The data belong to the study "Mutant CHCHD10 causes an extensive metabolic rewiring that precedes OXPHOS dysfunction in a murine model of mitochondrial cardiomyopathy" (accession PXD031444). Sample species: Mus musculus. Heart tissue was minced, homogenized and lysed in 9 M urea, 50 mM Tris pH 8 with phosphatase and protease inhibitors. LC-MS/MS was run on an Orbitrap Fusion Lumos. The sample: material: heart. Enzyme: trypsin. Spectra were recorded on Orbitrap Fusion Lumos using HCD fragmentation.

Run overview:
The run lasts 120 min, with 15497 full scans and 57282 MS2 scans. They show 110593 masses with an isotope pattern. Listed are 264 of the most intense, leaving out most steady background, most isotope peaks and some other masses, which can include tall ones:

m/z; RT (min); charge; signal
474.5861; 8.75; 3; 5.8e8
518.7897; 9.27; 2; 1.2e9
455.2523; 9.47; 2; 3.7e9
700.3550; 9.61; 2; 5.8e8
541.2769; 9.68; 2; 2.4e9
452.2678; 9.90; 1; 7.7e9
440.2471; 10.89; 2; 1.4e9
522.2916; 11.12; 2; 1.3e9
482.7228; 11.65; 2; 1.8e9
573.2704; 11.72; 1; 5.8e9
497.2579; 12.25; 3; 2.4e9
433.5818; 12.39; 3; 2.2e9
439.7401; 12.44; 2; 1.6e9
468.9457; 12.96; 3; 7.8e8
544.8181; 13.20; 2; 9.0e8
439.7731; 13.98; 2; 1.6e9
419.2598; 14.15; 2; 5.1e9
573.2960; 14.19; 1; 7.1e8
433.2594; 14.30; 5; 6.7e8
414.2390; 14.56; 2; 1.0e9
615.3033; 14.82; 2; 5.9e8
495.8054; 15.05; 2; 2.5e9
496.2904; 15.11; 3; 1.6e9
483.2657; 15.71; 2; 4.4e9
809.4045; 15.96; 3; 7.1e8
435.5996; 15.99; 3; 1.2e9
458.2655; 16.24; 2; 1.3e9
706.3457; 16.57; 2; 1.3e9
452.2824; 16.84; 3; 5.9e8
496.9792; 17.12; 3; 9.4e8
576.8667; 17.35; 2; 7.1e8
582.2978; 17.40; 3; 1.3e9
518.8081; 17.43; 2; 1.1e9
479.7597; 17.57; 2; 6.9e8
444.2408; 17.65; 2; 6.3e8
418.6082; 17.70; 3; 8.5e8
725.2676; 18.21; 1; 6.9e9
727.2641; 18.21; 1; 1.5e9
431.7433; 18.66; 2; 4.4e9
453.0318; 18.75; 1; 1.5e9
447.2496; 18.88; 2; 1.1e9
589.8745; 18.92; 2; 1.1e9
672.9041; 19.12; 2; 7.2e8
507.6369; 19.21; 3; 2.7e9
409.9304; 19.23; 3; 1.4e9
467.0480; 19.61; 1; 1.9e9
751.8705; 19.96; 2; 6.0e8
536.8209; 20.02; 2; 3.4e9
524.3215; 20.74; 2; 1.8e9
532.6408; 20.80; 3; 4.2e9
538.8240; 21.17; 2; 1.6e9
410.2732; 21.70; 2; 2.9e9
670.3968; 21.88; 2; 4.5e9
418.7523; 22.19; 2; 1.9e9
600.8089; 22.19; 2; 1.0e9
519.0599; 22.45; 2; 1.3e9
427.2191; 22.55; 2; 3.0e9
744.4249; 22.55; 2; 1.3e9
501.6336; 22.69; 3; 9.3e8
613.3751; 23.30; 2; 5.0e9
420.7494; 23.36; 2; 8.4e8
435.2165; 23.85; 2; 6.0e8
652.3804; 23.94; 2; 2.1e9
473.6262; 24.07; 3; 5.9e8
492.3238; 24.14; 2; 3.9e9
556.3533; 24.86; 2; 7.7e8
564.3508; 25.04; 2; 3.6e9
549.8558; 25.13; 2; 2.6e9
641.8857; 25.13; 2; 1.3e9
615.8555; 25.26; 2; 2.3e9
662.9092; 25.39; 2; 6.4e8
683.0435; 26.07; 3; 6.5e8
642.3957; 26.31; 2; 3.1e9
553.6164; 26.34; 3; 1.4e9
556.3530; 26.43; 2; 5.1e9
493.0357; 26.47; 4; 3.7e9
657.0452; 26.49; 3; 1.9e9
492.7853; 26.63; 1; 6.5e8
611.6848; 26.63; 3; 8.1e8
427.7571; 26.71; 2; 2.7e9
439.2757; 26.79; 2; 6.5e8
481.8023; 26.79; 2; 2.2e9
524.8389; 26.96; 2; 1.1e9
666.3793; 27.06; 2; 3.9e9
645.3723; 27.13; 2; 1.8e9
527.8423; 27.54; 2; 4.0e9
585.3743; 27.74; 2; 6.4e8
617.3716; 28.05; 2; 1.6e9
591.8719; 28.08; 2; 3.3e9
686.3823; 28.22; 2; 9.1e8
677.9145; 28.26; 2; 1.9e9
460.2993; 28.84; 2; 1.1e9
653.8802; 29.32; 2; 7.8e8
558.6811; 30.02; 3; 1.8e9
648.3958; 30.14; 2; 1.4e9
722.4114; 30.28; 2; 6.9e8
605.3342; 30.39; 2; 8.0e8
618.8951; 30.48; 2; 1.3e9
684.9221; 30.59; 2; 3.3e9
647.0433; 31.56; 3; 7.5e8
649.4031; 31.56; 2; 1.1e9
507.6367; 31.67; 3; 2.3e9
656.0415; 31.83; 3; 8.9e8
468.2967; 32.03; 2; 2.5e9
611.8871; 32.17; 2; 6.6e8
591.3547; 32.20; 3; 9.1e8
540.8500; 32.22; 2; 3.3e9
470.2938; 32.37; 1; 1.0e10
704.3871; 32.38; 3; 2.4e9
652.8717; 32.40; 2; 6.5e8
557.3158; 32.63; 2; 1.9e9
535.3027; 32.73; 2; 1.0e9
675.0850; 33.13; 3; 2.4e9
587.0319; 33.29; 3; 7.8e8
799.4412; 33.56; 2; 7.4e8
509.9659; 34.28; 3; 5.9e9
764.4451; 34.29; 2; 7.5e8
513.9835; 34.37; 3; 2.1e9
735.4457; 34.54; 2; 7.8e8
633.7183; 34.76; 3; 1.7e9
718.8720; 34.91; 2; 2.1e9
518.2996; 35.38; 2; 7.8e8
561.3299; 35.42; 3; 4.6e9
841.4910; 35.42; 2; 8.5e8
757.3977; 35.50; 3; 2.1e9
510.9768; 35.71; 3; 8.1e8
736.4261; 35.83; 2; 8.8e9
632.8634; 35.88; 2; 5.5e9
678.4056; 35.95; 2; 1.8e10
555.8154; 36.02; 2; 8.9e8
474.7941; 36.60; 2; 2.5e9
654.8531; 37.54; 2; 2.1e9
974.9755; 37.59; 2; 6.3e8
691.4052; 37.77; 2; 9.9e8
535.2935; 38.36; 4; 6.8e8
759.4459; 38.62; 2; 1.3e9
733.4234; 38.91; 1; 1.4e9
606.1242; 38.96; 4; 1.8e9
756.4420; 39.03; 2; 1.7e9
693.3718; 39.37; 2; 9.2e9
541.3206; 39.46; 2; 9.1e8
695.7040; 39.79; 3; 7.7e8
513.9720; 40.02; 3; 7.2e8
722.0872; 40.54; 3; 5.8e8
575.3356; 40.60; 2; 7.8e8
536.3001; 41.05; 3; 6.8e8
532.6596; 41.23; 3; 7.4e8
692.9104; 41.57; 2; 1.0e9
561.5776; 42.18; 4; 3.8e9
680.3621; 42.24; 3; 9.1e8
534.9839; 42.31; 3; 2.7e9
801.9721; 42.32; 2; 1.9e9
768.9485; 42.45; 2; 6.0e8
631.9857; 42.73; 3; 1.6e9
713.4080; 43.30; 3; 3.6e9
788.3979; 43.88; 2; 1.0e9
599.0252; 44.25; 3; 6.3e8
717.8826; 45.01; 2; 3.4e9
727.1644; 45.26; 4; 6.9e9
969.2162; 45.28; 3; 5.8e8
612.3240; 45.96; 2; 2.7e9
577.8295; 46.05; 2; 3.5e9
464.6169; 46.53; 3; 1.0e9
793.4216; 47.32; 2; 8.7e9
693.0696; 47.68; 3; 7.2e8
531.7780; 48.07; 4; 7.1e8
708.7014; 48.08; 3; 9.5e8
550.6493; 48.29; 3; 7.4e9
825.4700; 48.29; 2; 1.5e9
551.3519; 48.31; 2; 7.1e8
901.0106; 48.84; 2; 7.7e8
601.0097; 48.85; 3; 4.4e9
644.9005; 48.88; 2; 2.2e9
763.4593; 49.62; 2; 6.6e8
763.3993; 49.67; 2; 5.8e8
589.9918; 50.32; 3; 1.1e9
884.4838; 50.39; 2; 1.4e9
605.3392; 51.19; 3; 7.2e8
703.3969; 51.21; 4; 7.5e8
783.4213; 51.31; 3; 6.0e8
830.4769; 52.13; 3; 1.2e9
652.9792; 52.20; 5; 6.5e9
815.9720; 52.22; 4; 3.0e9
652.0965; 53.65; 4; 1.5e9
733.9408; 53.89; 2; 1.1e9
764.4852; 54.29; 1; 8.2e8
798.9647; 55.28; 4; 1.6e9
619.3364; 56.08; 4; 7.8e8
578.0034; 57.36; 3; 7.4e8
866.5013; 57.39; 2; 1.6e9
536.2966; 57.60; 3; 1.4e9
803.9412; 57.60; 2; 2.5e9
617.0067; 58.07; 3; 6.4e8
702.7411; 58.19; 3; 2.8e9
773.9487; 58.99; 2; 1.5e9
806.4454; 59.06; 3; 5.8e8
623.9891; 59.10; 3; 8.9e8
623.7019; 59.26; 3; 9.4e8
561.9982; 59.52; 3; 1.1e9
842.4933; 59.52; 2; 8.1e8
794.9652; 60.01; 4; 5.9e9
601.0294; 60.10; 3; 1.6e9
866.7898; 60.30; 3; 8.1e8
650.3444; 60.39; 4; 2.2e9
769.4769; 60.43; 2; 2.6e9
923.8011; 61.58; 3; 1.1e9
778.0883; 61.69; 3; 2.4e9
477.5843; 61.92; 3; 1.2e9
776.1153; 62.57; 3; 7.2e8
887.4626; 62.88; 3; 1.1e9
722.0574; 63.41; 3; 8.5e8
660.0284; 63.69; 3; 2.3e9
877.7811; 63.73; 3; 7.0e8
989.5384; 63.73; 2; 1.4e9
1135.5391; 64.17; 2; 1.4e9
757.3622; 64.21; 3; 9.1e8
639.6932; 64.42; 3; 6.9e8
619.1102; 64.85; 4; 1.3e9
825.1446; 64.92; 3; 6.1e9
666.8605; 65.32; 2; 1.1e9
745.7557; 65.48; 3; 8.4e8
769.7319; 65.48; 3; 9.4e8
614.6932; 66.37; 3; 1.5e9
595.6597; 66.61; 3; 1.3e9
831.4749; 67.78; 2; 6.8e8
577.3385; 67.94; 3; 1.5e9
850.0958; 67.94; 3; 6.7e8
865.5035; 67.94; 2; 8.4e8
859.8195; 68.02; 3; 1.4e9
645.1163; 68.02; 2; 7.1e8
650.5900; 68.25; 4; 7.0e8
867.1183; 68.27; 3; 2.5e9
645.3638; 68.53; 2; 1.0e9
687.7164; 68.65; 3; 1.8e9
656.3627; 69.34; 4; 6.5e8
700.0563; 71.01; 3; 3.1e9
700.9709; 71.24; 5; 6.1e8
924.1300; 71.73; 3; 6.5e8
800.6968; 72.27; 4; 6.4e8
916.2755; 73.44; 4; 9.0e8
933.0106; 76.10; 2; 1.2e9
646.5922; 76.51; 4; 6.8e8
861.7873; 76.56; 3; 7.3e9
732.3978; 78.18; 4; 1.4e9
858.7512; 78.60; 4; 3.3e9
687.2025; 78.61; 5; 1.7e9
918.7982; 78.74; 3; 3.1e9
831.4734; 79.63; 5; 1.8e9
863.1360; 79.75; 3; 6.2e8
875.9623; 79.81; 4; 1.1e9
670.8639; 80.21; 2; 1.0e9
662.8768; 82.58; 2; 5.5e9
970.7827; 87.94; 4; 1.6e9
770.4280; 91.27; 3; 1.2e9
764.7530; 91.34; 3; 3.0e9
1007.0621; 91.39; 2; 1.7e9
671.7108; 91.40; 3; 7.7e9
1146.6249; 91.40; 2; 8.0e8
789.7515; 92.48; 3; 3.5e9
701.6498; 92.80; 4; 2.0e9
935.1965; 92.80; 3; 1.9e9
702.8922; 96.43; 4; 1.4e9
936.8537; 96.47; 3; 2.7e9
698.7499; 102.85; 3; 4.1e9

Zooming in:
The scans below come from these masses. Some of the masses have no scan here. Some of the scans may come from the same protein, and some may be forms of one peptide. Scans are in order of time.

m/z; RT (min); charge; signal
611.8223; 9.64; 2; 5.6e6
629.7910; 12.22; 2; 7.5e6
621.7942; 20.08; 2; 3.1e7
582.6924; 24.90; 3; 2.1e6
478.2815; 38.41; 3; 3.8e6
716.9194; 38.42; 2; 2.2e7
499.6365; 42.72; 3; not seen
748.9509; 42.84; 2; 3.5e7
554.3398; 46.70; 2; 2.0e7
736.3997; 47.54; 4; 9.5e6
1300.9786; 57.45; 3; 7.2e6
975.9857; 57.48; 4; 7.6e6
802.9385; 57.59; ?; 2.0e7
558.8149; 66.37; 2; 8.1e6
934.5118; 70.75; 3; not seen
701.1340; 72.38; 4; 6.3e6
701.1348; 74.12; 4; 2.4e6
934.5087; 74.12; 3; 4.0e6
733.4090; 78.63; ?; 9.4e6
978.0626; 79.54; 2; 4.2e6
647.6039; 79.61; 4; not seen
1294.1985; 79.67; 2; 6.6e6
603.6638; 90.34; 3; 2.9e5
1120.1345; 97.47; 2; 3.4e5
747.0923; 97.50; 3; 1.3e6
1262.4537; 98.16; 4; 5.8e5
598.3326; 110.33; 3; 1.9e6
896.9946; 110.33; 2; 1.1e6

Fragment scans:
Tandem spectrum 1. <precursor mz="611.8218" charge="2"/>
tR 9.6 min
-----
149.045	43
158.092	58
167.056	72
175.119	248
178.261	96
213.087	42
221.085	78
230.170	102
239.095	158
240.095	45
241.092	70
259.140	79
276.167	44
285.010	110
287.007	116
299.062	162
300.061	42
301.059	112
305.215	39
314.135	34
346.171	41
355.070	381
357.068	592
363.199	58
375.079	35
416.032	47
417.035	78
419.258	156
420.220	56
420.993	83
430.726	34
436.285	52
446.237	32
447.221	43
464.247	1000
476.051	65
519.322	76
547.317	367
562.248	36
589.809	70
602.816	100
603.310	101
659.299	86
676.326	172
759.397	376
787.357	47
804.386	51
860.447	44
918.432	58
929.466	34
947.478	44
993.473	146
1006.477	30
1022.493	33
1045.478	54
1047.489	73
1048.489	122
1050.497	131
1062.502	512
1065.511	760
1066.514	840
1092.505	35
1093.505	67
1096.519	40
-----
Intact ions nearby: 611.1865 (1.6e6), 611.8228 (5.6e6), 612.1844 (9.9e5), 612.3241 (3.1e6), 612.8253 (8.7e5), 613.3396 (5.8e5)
Ions assigned: y1 +R (175.119); y2 +T (276.167); y3 +S (363.199); y4 +T (464.247); y6 +PD (676.326); y7 +Q (804.386); b1 +(tmtpro)-N (419.258); b2 +Q (547.317); b4 +PD (759.397); b5 +T (860.447); b6 +S (947.478); y1-17 (158.092); y2-17 (259.140); y3-17 (346.171); y4-18 (446.237); y4-17 (447.221); y5-17 (562.248); y6-17 (659.299); y7-17 (787.357); b6-18 (929.466); a2 (519.322); precursor-18(2+) (602.816); precursor-17(2+) (603.310); int PDT (314.135); intact tag (305.215)
Likeliest peptide: (tmtpro)-NQPDTSTR (prob. 99%)
From: FAD-linked sulfhydryl oxidase ALR (Gfer, P56213)

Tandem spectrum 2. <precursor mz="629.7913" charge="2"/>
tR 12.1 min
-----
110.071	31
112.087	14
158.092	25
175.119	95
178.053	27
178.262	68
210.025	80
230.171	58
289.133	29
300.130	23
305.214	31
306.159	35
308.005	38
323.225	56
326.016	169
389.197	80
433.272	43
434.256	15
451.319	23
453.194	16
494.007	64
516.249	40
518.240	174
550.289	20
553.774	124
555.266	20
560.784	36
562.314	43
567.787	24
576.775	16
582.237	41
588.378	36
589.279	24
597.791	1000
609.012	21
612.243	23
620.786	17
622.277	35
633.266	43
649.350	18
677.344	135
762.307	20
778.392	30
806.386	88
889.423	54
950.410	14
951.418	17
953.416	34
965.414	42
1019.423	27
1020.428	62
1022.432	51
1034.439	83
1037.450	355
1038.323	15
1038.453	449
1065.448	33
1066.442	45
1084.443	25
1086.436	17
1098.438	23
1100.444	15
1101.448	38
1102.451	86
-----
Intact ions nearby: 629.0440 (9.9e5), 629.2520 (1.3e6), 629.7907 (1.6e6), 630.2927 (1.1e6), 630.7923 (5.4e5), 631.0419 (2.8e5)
Ions assigned: y1 +R (175.119); y2 +M (306.159); y3 +M(ox) (453.194); y4 +E (582.237); b1 +(tmtpro)-Q (433.272); b2 +E (562.314); b3 +D (677.344); b4 +E (806.386); b5 +M(ox) (953.416); y1-17 (158.092); y2-17 (289.133); y3-64 (389.197); y4-64 (518.240); y5-64 (633.266); y6-64 (762.307); b5-64 (889.423); b6-18 (1066.442); a3 (649.350); a4 (778.392); precursor-64(2+) (597.791); precursor-18(2+) (620.786); Imm-R-17 (112.087); intact tag (305.214)
Likeliest peptide: (tmtpro)-QEDEM(ox)MR (prob. 99%)
From: Actin-related protein 2/3 complex subunit 3 (Arpc3, Q9JM76)

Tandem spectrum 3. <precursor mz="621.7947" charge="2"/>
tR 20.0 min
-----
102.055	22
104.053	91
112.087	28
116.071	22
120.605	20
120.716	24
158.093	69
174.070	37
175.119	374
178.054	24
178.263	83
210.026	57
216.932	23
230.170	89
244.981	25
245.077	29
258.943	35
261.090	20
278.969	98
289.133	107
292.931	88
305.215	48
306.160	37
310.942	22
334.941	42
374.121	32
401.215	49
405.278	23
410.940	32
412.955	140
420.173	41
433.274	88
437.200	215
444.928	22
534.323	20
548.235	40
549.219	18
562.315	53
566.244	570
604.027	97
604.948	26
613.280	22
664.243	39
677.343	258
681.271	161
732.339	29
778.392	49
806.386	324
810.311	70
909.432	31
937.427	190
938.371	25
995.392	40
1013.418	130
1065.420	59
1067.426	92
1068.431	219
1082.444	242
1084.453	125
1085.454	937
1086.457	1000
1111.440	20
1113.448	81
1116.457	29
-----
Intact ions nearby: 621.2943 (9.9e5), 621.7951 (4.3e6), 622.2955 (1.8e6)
Compared with scan 2, the neutral mass is about 15.99 Da lighter. Shared peaks include that scan's b1, b2, b3, b4, y1 and y2. Moved by the same mass: scan 2's b5 to 937.427, y3 to 437.200, y4 to 566.244.
Ions assigned: y1 +R (175.119); y2 +M (306.160); y3 +M (437.200); y4 +E (566.244); y5 +D (681.271); y6 +E (810.311); b1 +(tmtpro)-Q (433.274); b2 +E (562.315); b3 +D (677.343); b4 +E (806.386); b5 +M (937.427); y1-17 (158.093); y2-17 (289.133); y3-17 (420.173); y4-18 (548.235); y4-17 (549.219); y5-17 (664.243); a1 (405.278); a2 (534.323); a4 (778.392); a5 (909.432); precursor-17(2+) (613.280); int EDE (374.121); Imm-E (102.055); Imm-M (104.053); Imm-R-17 (112.087); intact tag (305.215)
Likeliest peptide: (tmtpro)-QEDEMMR (prob. 99%)
From: Actin-related protein 2/3 complex subunit 3 (Arpc3, Q9JM76)

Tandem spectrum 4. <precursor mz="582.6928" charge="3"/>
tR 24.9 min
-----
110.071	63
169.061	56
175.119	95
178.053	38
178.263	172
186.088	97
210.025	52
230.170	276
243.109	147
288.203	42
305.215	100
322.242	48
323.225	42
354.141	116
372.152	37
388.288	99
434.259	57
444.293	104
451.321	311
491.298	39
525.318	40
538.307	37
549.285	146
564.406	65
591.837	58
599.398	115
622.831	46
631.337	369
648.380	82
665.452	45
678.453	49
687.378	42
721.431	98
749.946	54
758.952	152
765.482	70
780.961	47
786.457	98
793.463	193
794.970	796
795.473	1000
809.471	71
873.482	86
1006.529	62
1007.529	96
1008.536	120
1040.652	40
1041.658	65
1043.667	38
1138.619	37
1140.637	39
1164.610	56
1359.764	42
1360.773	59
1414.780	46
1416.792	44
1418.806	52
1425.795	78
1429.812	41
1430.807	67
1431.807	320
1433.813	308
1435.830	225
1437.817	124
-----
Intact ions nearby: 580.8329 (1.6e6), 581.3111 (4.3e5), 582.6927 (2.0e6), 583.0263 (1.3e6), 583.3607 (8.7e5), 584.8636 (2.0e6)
Ions assigned: y1 +K(tmtpro) (451.321); y2 +L (564.406); y3 +N (678.453); y4 +S (765.482); y5(2+) +K(tmtpro) (599.398); b2 +(tmtpro)-DE (549.285); b3(2+) +K(tmtpro) (491.298); b5(2+) +SN (591.837); b6(2+) +L (648.380); intact tag (305.215)
Likeliest peptide: (tmtpro)-DEK(tmtpro)SNLK(tmtpro) (prob. 85%)
From: RNA polymerase-associated protein CTR9 homolog (Ctr9, Q62018)

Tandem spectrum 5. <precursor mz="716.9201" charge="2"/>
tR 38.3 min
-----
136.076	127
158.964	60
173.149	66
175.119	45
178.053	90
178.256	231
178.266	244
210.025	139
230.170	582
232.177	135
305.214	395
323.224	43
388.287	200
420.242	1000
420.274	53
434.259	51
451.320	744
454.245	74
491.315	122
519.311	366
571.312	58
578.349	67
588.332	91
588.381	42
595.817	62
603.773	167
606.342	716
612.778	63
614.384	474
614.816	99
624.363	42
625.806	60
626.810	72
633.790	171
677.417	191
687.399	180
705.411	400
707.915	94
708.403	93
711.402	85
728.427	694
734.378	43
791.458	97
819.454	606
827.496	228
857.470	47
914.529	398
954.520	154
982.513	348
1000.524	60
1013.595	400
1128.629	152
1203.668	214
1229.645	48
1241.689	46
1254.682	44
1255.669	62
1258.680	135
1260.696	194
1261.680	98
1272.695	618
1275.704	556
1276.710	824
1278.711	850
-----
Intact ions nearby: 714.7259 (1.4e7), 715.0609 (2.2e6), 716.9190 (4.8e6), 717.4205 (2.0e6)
Ions assigned: y1 +K(tmtpro) (451.320); y2 +Y (614.384); y3 +N (728.427); y4 +V (827.496); y5 +S (914.529); y6 +V (1013.595); b1 +(tmtpro)-D (420.242); b2 +V (519.311); b3 +S (606.342); b4 +V (705.411); b5 +N (819.454); b6 +Y (982.513); y3-17 (711.402); b3-18 (588.332); b4-18 (687.399); a2 (491.315); a3 (578.349); a4 (677.417); a5 (791.458); a6 (954.520); precursor-18(2+) (707.915); precursor-17(2+) (708.403); Imm-Y (136.076); intact tag (305.214)
Likeliest peptide: (tmtpro)-DVSVNYK(tmtpro) (prob. 99%)
From: Sulfide:quinone oxidoreductase, mitochondrial (Sqor, Q9R112)

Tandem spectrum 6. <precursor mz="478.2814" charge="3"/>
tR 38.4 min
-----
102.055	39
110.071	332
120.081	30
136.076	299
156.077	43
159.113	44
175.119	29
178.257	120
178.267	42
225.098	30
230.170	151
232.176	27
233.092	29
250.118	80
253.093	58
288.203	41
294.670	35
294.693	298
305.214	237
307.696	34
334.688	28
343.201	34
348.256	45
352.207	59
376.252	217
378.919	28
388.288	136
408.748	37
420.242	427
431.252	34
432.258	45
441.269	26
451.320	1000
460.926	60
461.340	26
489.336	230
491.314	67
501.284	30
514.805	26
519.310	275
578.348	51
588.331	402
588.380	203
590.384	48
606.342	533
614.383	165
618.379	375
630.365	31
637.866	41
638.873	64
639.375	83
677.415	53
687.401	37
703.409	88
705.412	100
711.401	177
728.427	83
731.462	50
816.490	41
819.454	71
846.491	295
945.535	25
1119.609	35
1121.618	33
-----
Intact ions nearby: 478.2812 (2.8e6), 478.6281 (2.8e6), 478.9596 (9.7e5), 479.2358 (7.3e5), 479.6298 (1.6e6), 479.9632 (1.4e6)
Same neutral mass as scan 5, in a different charge state and at about the same time. Shared peaks include scan 5's b1, b2, b3, b4, b5, y1, y2 and y3.
Ions assigned: y1 +K(tmtpro) (451.320); y2 +Y (614.383); y2(2+) (307.696); y3 +N (728.427); b1 +(tmtpro)-D (420.242); b2 +V (519.310); b3 +S (606.342); b4 +V (705.412); b5 +N (819.454); y3-17 (711.401); b3-18 (588.331); b4-18 (687.401); a2 (491.314); a3 (578.348); a4 (677.415); Imm-Y (136.076); intact tag (305.214)
Likeliest peptide: (tmtpro)-DVSVNYK(tmtpro) (prob. 98%)
From: Sulfide:quinone oxidoreductase, mitochondrial (Sqor, Q9R112)
Probable co-eluting peptide: (tmtpro)-ALELDHK(tmtpro) (3+), giving b2 (489.336); y2 (588.380); b3 (618.379); y3 (703.409); b4 (731.462); y4 (816.490); b5 (846.491); y5 (945.535)

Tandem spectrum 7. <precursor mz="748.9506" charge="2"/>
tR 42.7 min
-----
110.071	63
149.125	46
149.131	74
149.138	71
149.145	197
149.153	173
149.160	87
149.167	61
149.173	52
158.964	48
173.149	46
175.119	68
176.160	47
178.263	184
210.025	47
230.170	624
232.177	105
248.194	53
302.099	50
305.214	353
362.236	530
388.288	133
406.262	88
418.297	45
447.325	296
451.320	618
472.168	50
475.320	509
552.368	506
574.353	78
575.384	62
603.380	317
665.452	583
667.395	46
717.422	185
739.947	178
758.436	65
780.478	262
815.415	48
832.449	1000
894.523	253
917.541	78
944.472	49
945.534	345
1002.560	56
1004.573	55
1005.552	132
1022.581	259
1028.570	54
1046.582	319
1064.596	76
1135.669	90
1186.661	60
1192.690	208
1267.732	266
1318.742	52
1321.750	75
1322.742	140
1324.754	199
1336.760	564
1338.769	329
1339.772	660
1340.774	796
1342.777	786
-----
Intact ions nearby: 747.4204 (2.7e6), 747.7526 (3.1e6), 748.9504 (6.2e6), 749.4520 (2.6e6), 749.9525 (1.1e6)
Ions assigned: y1 +K(tmtpro) (451.320); y2 +T (552.368); y3 +L (665.452); y4 +D (780.478); y5 +N (894.523); y6 +Q (1022.581); y7 +I (1135.669); b1 +(tmtpro)-G (362.236); b2 +I (475.320); b3 +Q (603.380); b4 +N (717.422); b5 +D (832.449); b6 +L (945.534); b7 +T (1046.582); y6-18 (1004.573); y6-17 (1005.552); b5-17 (815.415); b7-18 (1028.570); a2 (447.325); a3 (575.384); a6 (917.541); precursor-18(2+) (739.947); intact tag (305.214)
Likeliest peptide: (tmtpro)-GIQNDLTK(tmtpro) (prob. 99%)
From: Caveolae-associated protein 2 (Cavin2, Q63918)

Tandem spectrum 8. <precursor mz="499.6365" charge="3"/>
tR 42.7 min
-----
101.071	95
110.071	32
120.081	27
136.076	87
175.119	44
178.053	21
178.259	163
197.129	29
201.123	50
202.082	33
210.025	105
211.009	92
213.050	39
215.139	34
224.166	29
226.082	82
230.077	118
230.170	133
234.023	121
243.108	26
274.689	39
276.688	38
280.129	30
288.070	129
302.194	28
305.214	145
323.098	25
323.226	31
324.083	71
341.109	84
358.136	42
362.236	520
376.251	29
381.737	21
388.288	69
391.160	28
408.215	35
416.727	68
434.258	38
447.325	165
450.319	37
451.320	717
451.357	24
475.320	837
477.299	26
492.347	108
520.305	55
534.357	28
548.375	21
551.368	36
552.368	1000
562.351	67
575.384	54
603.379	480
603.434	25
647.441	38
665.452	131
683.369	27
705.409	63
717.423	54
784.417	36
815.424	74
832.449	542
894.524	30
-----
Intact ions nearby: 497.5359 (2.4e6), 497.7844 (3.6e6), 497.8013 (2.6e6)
The same neutral mass as scan 7, in a different charge state and at about the same time. Recurring here: that scan's b2, b3, b4, b5, y1, y2, y3 and y5.
Ions assigned: y1 +K(tmtpro) (451.320); y2 +T (552.368); y2(2+) (276.688); y3 +L (665.452); y5 +ND (894.524); b1 +(tmtpro)-G (362.236); b2 +I (475.320); b3 +Q (603.379); b4 +N (717.423); b5 +D (832.449); y2-18 (534.357); y3-18 (647.441); y4-18(2+) (381.737); b5-17 (815.424); a2 (447.325); a3 (575.384); int LT-18 (197.129); int ND-28 (202.082); int LT (215.139); int ND (230.077); int QN (243.108); int QND (358.136); Imm-Q (101.071); intact tag (305.214)
Likeliest peptide: (tmtpro)-GIQNDLTK(tmtpro) (prob. 99%)
From: Caveolae-associated protein 2 (Cavin2, Q63918)

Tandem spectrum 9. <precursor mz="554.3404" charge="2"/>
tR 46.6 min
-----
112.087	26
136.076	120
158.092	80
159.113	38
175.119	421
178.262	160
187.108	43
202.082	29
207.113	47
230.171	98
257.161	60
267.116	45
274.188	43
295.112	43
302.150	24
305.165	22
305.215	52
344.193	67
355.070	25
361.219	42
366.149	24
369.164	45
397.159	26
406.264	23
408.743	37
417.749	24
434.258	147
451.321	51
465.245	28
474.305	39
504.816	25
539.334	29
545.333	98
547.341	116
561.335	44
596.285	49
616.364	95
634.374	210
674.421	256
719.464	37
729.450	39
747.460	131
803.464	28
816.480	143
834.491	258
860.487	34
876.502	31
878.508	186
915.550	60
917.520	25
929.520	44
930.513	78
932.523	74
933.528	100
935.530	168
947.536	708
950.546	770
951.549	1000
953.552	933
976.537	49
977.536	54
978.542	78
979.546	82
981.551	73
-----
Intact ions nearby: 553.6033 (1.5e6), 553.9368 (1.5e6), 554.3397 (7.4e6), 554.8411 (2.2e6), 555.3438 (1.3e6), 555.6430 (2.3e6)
Ions assigned: y1 +R (175.119); y2 +V (274.188); y3 +S (361.219); y4 +L (474.305); y5 +S (561.335); y6 +L (674.421); b1 +(tmtpro)-E (434.258); b2 +L (547.341); b3 +S (634.374); b4 +L (747.460); b5 +S (834.491); y1-17 (158.092); y2-17 (257.161); y3-17 (344.193); b3-18 (616.364); b4-18 (729.450); b5-18 (816.480); b6-18 (915.550); a1 (406.264); a4 (719.464); precursor-18(2+) (545.333); Imm-R-17 (112.087); intact tag (305.215)
Likeliest peptide: (tmtpro)-ELSLSVR (prob. 99%)
From: Sulfide:quinone oxidoreductase, mitochondrial (Sqor, Q9R112)

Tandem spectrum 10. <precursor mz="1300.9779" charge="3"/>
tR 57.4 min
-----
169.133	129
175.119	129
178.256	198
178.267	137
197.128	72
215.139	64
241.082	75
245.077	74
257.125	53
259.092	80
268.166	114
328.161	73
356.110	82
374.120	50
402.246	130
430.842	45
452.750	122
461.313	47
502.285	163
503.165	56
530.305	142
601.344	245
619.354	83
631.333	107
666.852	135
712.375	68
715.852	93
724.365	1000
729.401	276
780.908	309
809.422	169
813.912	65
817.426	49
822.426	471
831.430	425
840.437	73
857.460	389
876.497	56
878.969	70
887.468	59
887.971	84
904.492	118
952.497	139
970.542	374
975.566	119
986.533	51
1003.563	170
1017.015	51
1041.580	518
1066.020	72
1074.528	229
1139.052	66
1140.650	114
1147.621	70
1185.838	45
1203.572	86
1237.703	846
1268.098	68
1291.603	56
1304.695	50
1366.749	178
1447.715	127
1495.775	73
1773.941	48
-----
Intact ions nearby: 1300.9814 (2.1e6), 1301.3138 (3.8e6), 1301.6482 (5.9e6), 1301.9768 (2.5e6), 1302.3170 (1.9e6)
Ions assigned: y1 +R (175.119); y3 +QV (402.246); y4 +Q (530.305); y5 +A (601.344); y6 +Q (729.401); y7 +Q (857.460); y8 +L (970.542); y9 +A (1041.580); y10 +V (1140.650); y11 +P (1237.703); y11(2+) (619.354); y12 +E (1366.749); y13 +E (1495.775); b1 +(tmtpro)-R (461.313); b6 (904.492); b6(2+) (452.750); b7 +V (1003.563); b7(2+) (502.285); b9 +GS (1147.621); b10(2+) +N (631.333); b11(2+) +A (666.852); b12 +D (1447.715); b12(2+) (724.365); b13(2+) +L (780.908); b14(2+) +T (831.430); b15(2+) +I (887.971); b16(2+) +E (952.497); b17(2+) +E (1017.015); b18(2+) +D (1074.528); b19(2+) +E (1139.052); b20(2+) +E (1203.572); b21(2+) +E (1268.098); y6-17 (712.375); y7-17 (840.437); b6-17 (887.468); b7-17 (986.533); b12-17(2+) (715.852); b14-18(2+) (822.426); b15-18(2+) (878.969); b18-17(2+) (1066.020); a6 (876.497); a7 (975.566); int PV-28 (169.133); int PV (197.128); int LT (215.139); int EE-18 (241.082); int ED (245.077); int QQ (257.125); int EE (259.092); int PVA (268.166); int QQA (328.161); int EED-18 (356.110); int EED (374.120); int EEDE (503.165)
Likeliest peptide: (tmtpro)-RGNNSAVGSNADLTIEEDEEEEPVALQQAQQVR (prob. 99%)
From: Caveolae-associated protein 2 (Cavin2, Q63918)

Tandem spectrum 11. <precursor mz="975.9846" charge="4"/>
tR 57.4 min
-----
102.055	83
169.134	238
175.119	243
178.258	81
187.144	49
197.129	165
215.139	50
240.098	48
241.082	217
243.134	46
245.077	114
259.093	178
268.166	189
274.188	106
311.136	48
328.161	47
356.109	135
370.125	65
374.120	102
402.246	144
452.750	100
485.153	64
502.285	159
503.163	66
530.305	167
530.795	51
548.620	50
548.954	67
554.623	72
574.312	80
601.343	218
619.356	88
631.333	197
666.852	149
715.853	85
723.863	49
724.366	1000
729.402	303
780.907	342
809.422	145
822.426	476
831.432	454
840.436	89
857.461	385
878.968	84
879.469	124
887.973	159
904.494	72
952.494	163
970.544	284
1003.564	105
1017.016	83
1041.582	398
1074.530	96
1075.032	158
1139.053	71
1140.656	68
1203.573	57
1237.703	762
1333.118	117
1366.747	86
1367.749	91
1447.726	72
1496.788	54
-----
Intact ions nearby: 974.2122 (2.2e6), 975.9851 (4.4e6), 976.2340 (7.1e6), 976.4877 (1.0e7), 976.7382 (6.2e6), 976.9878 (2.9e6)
Same neutral mass as scan 10, in a different charge state and at about the same time. Shared peaks include scan 10's y6, y7, y8, y9, y10, y11, y11(2+) and y12.
Ions assigned: y1 +R (175.119); y2 +V (274.188); y3 +Q (402.246); y4 +Q (530.305); y5 +A (601.343); y6 +Q (729.402); y7 +Q (857.461); y8 +L (970.544); y9 +A (1041.582); y10 +V (1140.656); y11 +P (1237.703); y11(2+) (619.356); y12 +E (1366.747); b6 (904.494); b6(2+) (452.750); b7 +V (1003.564); b7(2+) (502.285); b8(2+) +G (530.795); b9(2+) +S (574.312); b10(2+) +N (631.333); b11(2+) +A (666.852); b12 +D (1447.726); b12(2+) (724.366); b13(2+) +L (780.907); b14(2+) +T (831.432); b15(2+) +I (887.973); b16(2+) +E (952.494); b17(2+) +E (1017.016); b18(2+) +D (1074.530); b19(2+) +E (1139.053); b20(2+) +E (1203.573); y7-17 (840.436); b12-17(2+) (715.853); b14-18(2+) (822.426); b15-18(2+) (878.968); int PV-28 (169.134); int LT-28 (187.144); int PV (197.129); int LT (215.139); int EE-18 (241.082); int IE (243.134); int ED (245.077); int EE (259.093); int PVA (268.166); int QQA (328.161); int EED-18 (356.109); int EED (374.120); int EEDE (503.163); Imm-E (102.055); b15-18(2+) M+1 (879.469); b18(2+) M+1 (1075.032); y12 M+1 (1367.749)
Likeliest peptide: (tmtpro)-RGNNSAVGSNADLTIEEDEEEEPVALQQAQQVR (prob. 99%)
From: Caveolae-associated protein 2 (Cavin2, Q63918)

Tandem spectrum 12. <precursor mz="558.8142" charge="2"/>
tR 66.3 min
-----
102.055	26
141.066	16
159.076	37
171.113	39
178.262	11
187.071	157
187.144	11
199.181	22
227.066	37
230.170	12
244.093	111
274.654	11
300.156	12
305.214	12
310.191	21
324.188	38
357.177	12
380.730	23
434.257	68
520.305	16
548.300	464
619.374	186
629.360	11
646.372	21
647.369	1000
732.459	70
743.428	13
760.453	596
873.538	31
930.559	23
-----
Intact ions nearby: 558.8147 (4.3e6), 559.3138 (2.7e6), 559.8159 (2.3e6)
Ions assigned: y4 (760.453); y4(2+) (380.730); y5 +I (873.538); y6 +G (930.559); b2 +(ac)-GS (187.071); b3 +G (244.093); b4 +I (357.177); y3-17 (646.372); y4-17 (743.428); a2 (159.076); intact tag (305.214)
Likeliest peptide: (ac)-GSGIPDPK(tmtpro) (prob. 75%)

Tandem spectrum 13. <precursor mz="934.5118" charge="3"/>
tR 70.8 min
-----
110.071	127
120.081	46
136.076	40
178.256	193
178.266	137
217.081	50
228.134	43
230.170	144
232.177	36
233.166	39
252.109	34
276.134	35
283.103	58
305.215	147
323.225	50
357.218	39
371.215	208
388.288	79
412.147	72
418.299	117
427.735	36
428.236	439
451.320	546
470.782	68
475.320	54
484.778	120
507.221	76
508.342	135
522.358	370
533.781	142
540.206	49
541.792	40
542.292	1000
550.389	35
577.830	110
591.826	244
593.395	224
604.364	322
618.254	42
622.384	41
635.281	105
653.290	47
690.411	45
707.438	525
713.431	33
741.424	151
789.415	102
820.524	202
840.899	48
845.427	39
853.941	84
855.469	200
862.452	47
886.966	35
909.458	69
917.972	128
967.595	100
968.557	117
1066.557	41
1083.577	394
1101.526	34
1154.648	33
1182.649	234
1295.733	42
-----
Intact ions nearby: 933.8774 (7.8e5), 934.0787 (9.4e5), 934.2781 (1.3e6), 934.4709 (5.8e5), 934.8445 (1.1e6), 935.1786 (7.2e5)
Ions assigned: y1 +K(tmtpro) (451.320); y2 +A (522.358); y3 +A (593.395); y4 +N (707.438); y5 +I (820.524); y6 +F (967.595); b1 +(tmtpro)-L (418.299); b2 +G (475.320); b3 +E (604.364); b4 +H (741.424); b4(2+) (371.215); b5 +N (855.469); b5(2+) (428.236); b6 +I (968.557); b6(2+) (484.778); b7 +D (1083.577); b7(2+) (542.292); b8 +V (1182.649); b8(2+) (591.826); b9 +L (1295.733); b12(2+) +E(-h2o)GN (789.415); b13(2+) +E (853.941); b14(2+) +Q (917.972); y4-17 (690.411); b7-17 (1066.557); b7-17(2+) (533.781); b13-17(2+) (845.427); b14-17(2+) (909.458); a4 (713.431); a8 (1154.648); int NI (228.134); int HN (252.109); int QF (276.134); int E(-h2o)GN (283.103); int E(-h2o)GNE (412.147); Imm-H (110.071); Imm-F (120.081); intact tag (305.215)
Likeliest peptide: (tmtpro)-LGEHNIDVLE(-h2o)GNEQFINAAK(tmtpro) (prob. 80%) or (tmtpro)-LGEHNIDVLEGNE(-h2o)QFINAAK(tmtpro) (prob. 5%)
From: Trypsin (P00761, Sus scrofa), a common contaminant

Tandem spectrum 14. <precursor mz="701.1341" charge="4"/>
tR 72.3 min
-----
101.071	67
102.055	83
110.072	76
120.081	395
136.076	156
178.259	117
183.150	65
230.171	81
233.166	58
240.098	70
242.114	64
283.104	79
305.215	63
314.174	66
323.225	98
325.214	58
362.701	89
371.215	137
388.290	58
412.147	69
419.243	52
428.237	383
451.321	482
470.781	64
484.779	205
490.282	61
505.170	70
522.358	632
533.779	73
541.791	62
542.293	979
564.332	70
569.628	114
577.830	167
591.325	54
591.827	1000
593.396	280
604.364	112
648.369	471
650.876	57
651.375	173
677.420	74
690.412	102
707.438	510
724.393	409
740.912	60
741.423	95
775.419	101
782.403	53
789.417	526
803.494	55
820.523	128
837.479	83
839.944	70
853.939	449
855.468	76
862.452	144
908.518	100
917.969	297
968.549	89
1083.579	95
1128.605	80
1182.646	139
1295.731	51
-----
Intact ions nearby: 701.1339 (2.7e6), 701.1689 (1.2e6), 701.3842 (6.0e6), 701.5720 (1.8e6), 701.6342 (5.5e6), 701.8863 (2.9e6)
Ions assigned: y1 +K(tmtpro) (451.321); y2 +A (522.358); y3 +A (593.396); y4 +N (707.438); y5 +I (820.523); b3 +(tmtpro)-LGE (604.364); b4 +H (741.423); b4(2+) (371.215); b5 +N (855.468); b5(2+) (428.237); b6 +I (968.549); b6(2+) (484.779); b7 +D (1083.579); b7(2+) (542.293); b8 +V (1182.646); b8(2+) (591.827); b9 +L (1295.731); b9(2+) (648.369); b12(2+) +E(-h2o)GN (789.417); b13(2+) +E (853.939); b14(2+) +Q (917.969); y4-17 (690.412); y5-17 (803.494); b7-17(2+) (533.779); int E(-h2o)GN (283.104); int E(-h2o)GNE (412.147); Imm-Q (101.071); Imm-E (102.055); Imm-H (110.072); Imm-F (120.081); intact tag (305.215)
Likeliest peptide: (tmtpro)-LGEHNIDVLE(-h2o)GNEQFINAAK(tmtpro) (prob. 80%) or (tmtpro)-LGEHNIDVLEGNE(-h2o)QFINAAK(tmtpro) (prob. 5%)
From: Trypsin (P00761, Sus scrofa), a common contaminant

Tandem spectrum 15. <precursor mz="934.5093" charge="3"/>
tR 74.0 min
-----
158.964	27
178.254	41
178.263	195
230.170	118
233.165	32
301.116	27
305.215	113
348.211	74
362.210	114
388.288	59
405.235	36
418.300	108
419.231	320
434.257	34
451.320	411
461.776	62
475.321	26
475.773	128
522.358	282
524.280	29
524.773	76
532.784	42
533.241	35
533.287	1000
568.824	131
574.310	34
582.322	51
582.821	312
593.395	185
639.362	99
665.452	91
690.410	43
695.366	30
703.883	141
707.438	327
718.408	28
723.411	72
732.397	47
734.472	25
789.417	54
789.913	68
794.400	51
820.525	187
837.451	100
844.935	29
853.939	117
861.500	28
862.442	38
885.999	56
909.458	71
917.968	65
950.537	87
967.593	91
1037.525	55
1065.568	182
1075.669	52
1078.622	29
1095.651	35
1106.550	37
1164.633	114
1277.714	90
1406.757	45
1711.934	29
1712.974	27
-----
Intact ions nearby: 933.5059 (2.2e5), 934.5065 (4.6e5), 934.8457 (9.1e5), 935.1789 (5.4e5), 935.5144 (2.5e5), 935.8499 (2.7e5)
Ions assigned: y1 +K(tmtpro) (451.320); y2 +A (522.358); y3 +A (593.395); y4 +N (707.438); y5 +I (820.525); y6 +F (967.593); y7 +Q (1095.651); b1 +(tmtpro)-L (418.300); b2 +G (475.321); b4 +E(-h2o)H (723.411); b4(2+) (362.210); b5 +N (837.451); b5(2+) (419.231); b6 +I (950.537); b6(2+) (475.773); b7 +D (1065.568); b7(2+) (533.287); b8 +V (1164.633); b8(2+) (582.821); b9 +L (1277.714); b9(2+) (639.362); b10 +E (1406.757); b10(2+) (703.883); b11(2+) +G (732.397); b12(2+) +N (789.417); b13(2+) +E (853.939); b14(2+) +Q (917.968); y4-17 (690.410); y7-17 (1078.622); b7-18(2+) (524.280); b7-17(2+) (524.773); b8-17(2+) (574.310); b10-17(2+) (695.366); b13-18(2+) (844.935); b14-17(2+) (909.458); int EGN (301.116); intact tag (305.215); b12(2+) M+1 (789.913)
Likeliest peptide: (tmtpro)-LGE(-h2o)HNIDVLEGNEQFINAAK(tmtpro) (prob. 90%)
From: Trypsin (P00761, Sus scrofa), a common contaminant

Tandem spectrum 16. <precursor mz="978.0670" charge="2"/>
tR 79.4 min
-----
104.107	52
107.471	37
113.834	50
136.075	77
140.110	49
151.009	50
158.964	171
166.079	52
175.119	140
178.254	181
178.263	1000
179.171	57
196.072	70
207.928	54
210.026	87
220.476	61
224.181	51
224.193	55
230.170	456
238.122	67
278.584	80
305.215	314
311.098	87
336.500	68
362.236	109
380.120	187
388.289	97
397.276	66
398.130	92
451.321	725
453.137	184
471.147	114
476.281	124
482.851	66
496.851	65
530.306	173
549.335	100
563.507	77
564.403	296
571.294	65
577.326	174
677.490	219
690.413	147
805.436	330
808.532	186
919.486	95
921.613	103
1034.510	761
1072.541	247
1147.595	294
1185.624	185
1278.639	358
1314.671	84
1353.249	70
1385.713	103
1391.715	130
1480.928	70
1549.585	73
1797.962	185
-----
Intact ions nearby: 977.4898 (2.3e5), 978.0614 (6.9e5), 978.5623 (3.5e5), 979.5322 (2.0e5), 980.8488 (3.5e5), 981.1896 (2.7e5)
Ions assigned: y1 +K(tmtpro) (451.321); y2 +I (564.403); y3 +L (677.490); y4 +M (808.532); y5 +I (921.613); b1 +(tmtpro)-G (362.236); b2 +N (476.281); b3 +T (577.326); b4 +L (690.413); b5 +D (805.436); b6 +N (919.486); b7 +D (1034.510); b8 +I (1147.595); b9 +M (1278.639); b10 +L (1391.715); a3 (549.335); intact tag (305.215)
Likeliest peptide: (tmtpro)-GNTLDNDIMLIK(tmtpro) (prob. 99%)
From: Trypsin (P00761, Sus scrofa), a common contaminant

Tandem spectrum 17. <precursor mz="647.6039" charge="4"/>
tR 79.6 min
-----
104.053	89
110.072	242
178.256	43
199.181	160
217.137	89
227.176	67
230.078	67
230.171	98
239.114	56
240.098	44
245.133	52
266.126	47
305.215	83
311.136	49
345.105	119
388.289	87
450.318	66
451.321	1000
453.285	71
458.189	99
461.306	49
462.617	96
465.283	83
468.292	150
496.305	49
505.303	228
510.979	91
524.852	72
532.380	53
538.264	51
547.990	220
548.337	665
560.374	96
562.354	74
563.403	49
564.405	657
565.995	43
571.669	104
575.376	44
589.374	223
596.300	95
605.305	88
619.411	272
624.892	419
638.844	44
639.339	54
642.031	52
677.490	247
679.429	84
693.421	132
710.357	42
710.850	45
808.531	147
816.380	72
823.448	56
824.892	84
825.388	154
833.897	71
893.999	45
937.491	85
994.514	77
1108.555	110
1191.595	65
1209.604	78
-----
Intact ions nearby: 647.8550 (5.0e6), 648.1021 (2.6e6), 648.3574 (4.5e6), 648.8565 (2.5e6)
Compared with scan 16, this peptide measures about 632.27 Da heavier. Recurring here: scan 16's y1, y2, y3 and y4. Moved by the same mass: scan 16's b1 to 994.514 (b9 here), b2 to 1108.555 (b10 here), b3 to 1209.604 (b11 here).
Ions assigned: y1 +K(tmtpro) (451.321); y2 +I (564.405); y3 +L (677.490); y4 +M (808.531); y5(2+) +I (461.306); b2 +II (227.176); b4 +TH (465.283); b7 +PNF (823.448); b8 +N (937.491); b9 +G (994.514); b10 +N (1108.555); b11 +T (1209.604); b11(2+) (605.305); b15(2+) (833.897); b11-18 (1191.595); b11-18(2+) (596.300); b13-18(2+) (710.357); b13-17(2+) (710.850); b15-18(2+) (824.892); b15-17(2+) (825.388); a2 (199.181); int IM-28 (217.137); int DN (230.078); int TH (239.114); int IM (245.133); int DND (345.105); int LDND (458.189); Imm-M (104.053); Imm-H (110.072); intact tag (305.215)
Likeliest peptide: IITHPNFNGNTLDNDIMLIK(tmtpro) (prob. 99%)
From: Trypsin (P00761, Sus scrofa), a common contaminant

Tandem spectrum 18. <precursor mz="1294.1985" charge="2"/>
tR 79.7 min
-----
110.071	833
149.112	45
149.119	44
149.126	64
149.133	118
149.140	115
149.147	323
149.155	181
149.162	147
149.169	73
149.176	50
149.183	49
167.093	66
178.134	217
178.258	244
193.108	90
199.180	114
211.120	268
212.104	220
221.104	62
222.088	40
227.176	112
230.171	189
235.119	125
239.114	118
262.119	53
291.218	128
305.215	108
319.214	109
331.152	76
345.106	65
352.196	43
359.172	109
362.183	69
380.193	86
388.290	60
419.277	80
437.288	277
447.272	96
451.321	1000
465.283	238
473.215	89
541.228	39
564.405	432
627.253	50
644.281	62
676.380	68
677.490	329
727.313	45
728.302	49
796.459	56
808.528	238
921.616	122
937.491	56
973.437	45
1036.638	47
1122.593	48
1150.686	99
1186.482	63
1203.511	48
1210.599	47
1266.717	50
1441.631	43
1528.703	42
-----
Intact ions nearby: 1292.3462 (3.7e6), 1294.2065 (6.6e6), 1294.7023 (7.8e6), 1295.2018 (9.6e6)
The same neutral mass as scan 17, at another charge and at about the same time. The peaks in common include scan 17's b2, b4, b8, y1, y2, y3 and y4.
Ions assigned: y1 +K(tmtpro) (451.321); y2 +I (564.405); y3 +L (677.490); y4 +M (808.528); y5 +I (921.616); y6 +D (1036.638); y7 +N (1150.686); b2 +II (227.176); b4 +TH (465.283); b6 +PN (676.380); b8 +FN (937.491); b4-18 (447.272); a2 (199.180); a4 (437.288); int TH-28 (211.120); int PN (212.104); int TH-18 (221.104); int HP (235.119); int TH (239.114); int NF (262.119); int DND (345.106); int ITH (352.196); int PNF (359.172); int PNFN (473.215); int PNFNGN (644.281); Imm-H (110.071); intact tag (305.215)
Likeliest peptide: IITHPNFNGNTLDNDIMLIK(tmtpro) (prob. 99%)
From: Trypsin (P00761, Sus scrofa), a common contaminant

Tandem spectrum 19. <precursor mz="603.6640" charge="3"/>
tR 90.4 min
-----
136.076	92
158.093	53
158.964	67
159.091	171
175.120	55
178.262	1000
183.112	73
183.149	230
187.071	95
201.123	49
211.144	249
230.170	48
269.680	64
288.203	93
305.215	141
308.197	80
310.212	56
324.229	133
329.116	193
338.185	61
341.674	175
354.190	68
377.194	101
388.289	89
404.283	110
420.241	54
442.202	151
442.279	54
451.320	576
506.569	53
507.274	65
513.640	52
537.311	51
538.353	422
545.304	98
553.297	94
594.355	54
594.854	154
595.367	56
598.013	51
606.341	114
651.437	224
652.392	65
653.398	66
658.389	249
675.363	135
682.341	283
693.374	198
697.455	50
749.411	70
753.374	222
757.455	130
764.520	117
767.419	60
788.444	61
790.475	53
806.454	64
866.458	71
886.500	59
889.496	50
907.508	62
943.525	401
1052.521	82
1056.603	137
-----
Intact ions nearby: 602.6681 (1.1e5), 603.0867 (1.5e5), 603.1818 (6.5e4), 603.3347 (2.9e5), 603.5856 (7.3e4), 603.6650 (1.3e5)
Ions assigned: y1 +R (175.120); y2 +L (288.203); y4 +QE (545.304); y5 +L (658.389); y6 +V (757.455); y7 +E (886.500); y8 +G (943.525); y9 +I (1056.603); b2 +(tmtpro)-TM(ox) (553.297); b3 +E (682.341); b4 +A (753.374); b5 +I (866.458); b7 +GE (1052.521); y1-17 (158.093); intact tag (305.215)
Likeliest peptide: (tmtpro)-TM(ox)EAIGEVLQELR (prob. 99%)
From: Required for excision 1-B domain-containing protein (Rex1bd, Q9CYZ6)
Probable co-eluting peptide: (tmtpro)-DSVSITWEPPLLDGGSK(tmtpro) (4+), giving y1 (451.320); b2 (507.274); y2 (538.353); b3 (606.341); y4 (652.392); b4 (693.374); y5 (767.419); b5 (806.454); b6 (907.508)

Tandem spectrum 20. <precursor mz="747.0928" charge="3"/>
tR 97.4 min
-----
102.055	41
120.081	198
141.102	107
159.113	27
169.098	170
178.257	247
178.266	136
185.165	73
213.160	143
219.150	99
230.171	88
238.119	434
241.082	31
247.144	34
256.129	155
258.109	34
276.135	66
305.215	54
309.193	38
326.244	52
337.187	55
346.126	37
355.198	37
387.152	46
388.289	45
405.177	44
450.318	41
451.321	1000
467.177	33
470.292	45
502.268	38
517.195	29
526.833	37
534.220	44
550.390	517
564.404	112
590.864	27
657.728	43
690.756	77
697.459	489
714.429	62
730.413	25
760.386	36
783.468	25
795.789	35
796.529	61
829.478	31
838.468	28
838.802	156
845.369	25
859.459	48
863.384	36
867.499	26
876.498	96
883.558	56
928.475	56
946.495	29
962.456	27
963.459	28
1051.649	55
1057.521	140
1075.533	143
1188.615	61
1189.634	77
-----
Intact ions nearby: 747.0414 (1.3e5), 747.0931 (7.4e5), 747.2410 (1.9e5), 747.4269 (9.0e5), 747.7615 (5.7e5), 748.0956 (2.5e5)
Ions assigned: y1 +K(tmtpro) (451.321); y2 +V (550.390); y3 +F (697.459); y4 +V (796.529); y5 +S (883.558); y7 +PA (1051.649); b2 +VL (213.160); b3 +I (326.244); b6 +FQE (730.413); b7 +E (859.459); b8 +S (946.495); b9 +E (1075.533); b10 +I (1188.615); b8-18 (928.475); b9-18 (1057.521); a2 (185.165); int PA-28 (141.102); int PA (169.098); int VF-28 (219.150); int PAS-18 (238.119); int VF (247.144); int PAS (256.129); int QE (258.109); int FQ (276.135); int EES (346.126); int PASV (355.198); int QEE (387.152); int FQE (405.177); int PASVF (502.268); int FQEE (534.220); Imm-E (102.055); Imm-F (120.081); intact tag (305.215)
Likeliest peptide: VLIFQEESEIPASVFVK(tmtpro) (prob. 99%)
From: Caveolae-associated protein 2 (Cavin2, Q63918)

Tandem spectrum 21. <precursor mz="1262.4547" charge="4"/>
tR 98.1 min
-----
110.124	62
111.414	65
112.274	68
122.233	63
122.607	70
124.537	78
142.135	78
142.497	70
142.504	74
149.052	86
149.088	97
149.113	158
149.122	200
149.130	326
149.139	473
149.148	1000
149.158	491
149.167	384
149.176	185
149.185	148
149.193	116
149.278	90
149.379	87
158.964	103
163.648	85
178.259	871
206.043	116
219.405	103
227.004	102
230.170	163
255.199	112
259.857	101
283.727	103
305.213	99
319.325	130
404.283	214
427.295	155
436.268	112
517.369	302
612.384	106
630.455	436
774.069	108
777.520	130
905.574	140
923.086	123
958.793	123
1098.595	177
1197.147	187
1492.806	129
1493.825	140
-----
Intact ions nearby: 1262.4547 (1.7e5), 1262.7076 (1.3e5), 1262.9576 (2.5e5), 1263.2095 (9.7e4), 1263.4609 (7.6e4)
Ions assigned: y15(2+) (1098.595); b1 +(tmtpro)-V (404.283); b2 +L (517.369); b3 +I (630.455); b4 +F (777.520); b5 +Q (905.574); b10 (1492.806); intact tag (305.213)
Likeliest peptide: (tmtpro)-VLIFQEESEIPASVFVK(tmtpro)EPVPSAAEGK(tmtpro)EELADENK(tmtpro) as its M+1 isotope (prob. 60%)
From: Caveolae-associated protein 2 (Cavin2, Q63918), if the peptide is right

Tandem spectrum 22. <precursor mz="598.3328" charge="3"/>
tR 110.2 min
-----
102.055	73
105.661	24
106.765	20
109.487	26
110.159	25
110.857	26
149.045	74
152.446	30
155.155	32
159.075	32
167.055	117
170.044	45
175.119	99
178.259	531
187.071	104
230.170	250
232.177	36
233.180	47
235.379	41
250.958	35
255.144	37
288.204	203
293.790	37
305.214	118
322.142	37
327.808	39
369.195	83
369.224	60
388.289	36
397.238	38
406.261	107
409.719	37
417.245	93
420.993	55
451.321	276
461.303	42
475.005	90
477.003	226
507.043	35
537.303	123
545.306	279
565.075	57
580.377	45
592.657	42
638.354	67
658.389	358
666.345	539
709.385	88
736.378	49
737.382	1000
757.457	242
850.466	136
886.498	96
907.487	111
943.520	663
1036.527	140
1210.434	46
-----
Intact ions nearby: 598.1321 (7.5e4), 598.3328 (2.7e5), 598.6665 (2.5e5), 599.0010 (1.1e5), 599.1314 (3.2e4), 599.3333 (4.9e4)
Compared with scan 19, the neutral mass is about 15.99 Da lighter. Shared peaks include scan 19's y1, y2, y4, y5, y6, y7 and y8. Moved by the same mass: scan 19's b2 to 537.303, b3 to 666.345, b4 to 737.382, b5 to 850.466, b7 to 1036.527.
Ions assigned: y1 +R (175.119); y2 +L (288.204); y3 +E (417.245); y4 +Q (545.306); y5 +L (658.389); y6 +V (757.457); y7 +E (886.498); y8 +G (943.520); b1 +(tmtpro)-T (406.261); b2 +M (537.303); b3 +E (666.345); b4 +A (737.382); b5 +I (850.466); b6 +G (907.487); b7 +E (1036.527); a3 (638.354); a4 (709.385); precursor-17(3+) (592.657); int GE-28 (159.075); int GE (187.071); Imm-E (102.055); intact tag (305.214)
Likeliest peptide: (tmtpro)-TMEAIGEVLQELR (prob. 99%)
From: Required for excision 1-B domain-containing protein (Rex1bd, Q9CYZ6)

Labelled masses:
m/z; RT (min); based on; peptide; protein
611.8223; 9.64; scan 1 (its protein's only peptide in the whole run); (tmtpro)-NQPDTSTR; Gfer (rests on one peptide)
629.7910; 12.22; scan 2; (tmtpro)-QEDEM(ox)MR; Arpc3
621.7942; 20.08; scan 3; (tmtpro)-QEDEMMR; Arpc3
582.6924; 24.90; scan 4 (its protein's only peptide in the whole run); (tmtpro)-DEK(tmtpro)SNLK(tmtpro); Ctr9 (rests on one peptide)
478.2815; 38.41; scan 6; (tmtpro)-DVSVNYK(tmtpro); Sqor
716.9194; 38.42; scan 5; (tmtpro)-DVSVNYK(tmtpro); Sqor
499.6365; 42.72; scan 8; (tmtpro)-GIQNDLTK(tmtpro); Cavin2
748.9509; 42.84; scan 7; (tmtpro)-GIQNDLTK(tmtpro); Cavin2
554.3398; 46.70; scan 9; (tmtpro)-ELSLSVR; Sqor
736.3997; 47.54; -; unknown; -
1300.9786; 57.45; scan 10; (tmtpro)-RGNNSAVGSNADLTIEEDEEEEPVALQQAQQVR; Cavin2
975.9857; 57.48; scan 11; (tmtpro)-RGNNSAVGSNADLTIEEDEEEEPVALQQAQQVR; Cavin2
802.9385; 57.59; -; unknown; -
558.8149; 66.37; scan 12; (ac)-GSGIPDPK(tmtpro) (uncertain); -
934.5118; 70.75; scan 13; (tmtpro)-LGEHNIDVLE(-h2o)GNEQFINAAK(tmtpro) (site uncertain); Trypsin (P00761) of Sus scrofa, a contaminant
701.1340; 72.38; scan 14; (tmtpro)-LGEHNIDVLE(-h2o)GNEQFINAAK(tmtpro) (site uncertain); Trypsin (P00761) of Sus scrofa, a contaminant
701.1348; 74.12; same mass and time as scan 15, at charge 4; (tmtpro)-LGE(-h2o)HNIDVLEGNEQFINAAK(tmtpro); Trypsin (P00761) of Sus scrofa, a contaminant
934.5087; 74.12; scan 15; (tmtpro)-LGE(-h2o)HNIDVLEGNEQFINAAK(tmtpro); Trypsin (P00761) of Sus scrofa, a contaminant
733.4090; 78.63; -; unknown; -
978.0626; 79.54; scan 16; (tmtpro)-GNTLDNDIMLIK(tmtpro); Trypsin (P00761) of Sus scrofa, a contaminant
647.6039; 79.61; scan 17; IITHPNFNGNTLDNDIMLIK(tmtpro); Trypsin (P00761) of Sus scrofa, a contaminant
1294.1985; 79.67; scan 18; IITHPNFNGNTLDNDIMLIK(tmtpro); Trypsin (P00761) of Sus scrofa, a contaminant
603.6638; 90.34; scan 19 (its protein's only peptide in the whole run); (tmtpro)-TM(ox)EAIGEVLQELR; Rex1bd (rests on one peptide)
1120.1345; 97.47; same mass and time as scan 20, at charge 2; VLIFQEESEIPASVFVK(tmtpro); Cavin2
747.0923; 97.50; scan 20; VLIFQEESEIPASVFVK(tmtpro); Cavin2
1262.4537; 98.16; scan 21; (tmtpro)-VLIFQEESEIPASVFVK(tmtpro)EPVPSAAEGK(tmtpro)EELADENK(tmtpro) as its M+1 isotope (uncertain); Cavin2, if the peptide is right
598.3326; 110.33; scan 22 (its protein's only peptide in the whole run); (tmtpro)-TMEAIGEVLQELR; Rex1bd (rests on one peptide)
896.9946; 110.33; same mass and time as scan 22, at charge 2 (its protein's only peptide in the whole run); (tmtpro)-TMEAIGEVLQELR; Rex1bd (rests on one peptide)

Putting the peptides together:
- Scans 5, 6 and 9: 2 peptides of Sulfide:quinone oxidoreductase, mitochondrial (Sqor, Q9R112). These scans cover residues 95-101 and 254-260 of its 450 residues.
- Scans 7, 8, 10, 11 and 20: 3 peptides of Caveolae-associated protein 2 (Cavin2, Q63918). These scans cover residues 92-99, 157-173 and 355-387 of its 418 residues. Scan 21 may belong here too.
- Scans 13, 14, 15, 16, 17 and 18: 3 peptides of Trypsin (P00761, Sus scrofa), a common contaminant. These scans cover residues 58-97 of its 231 residues.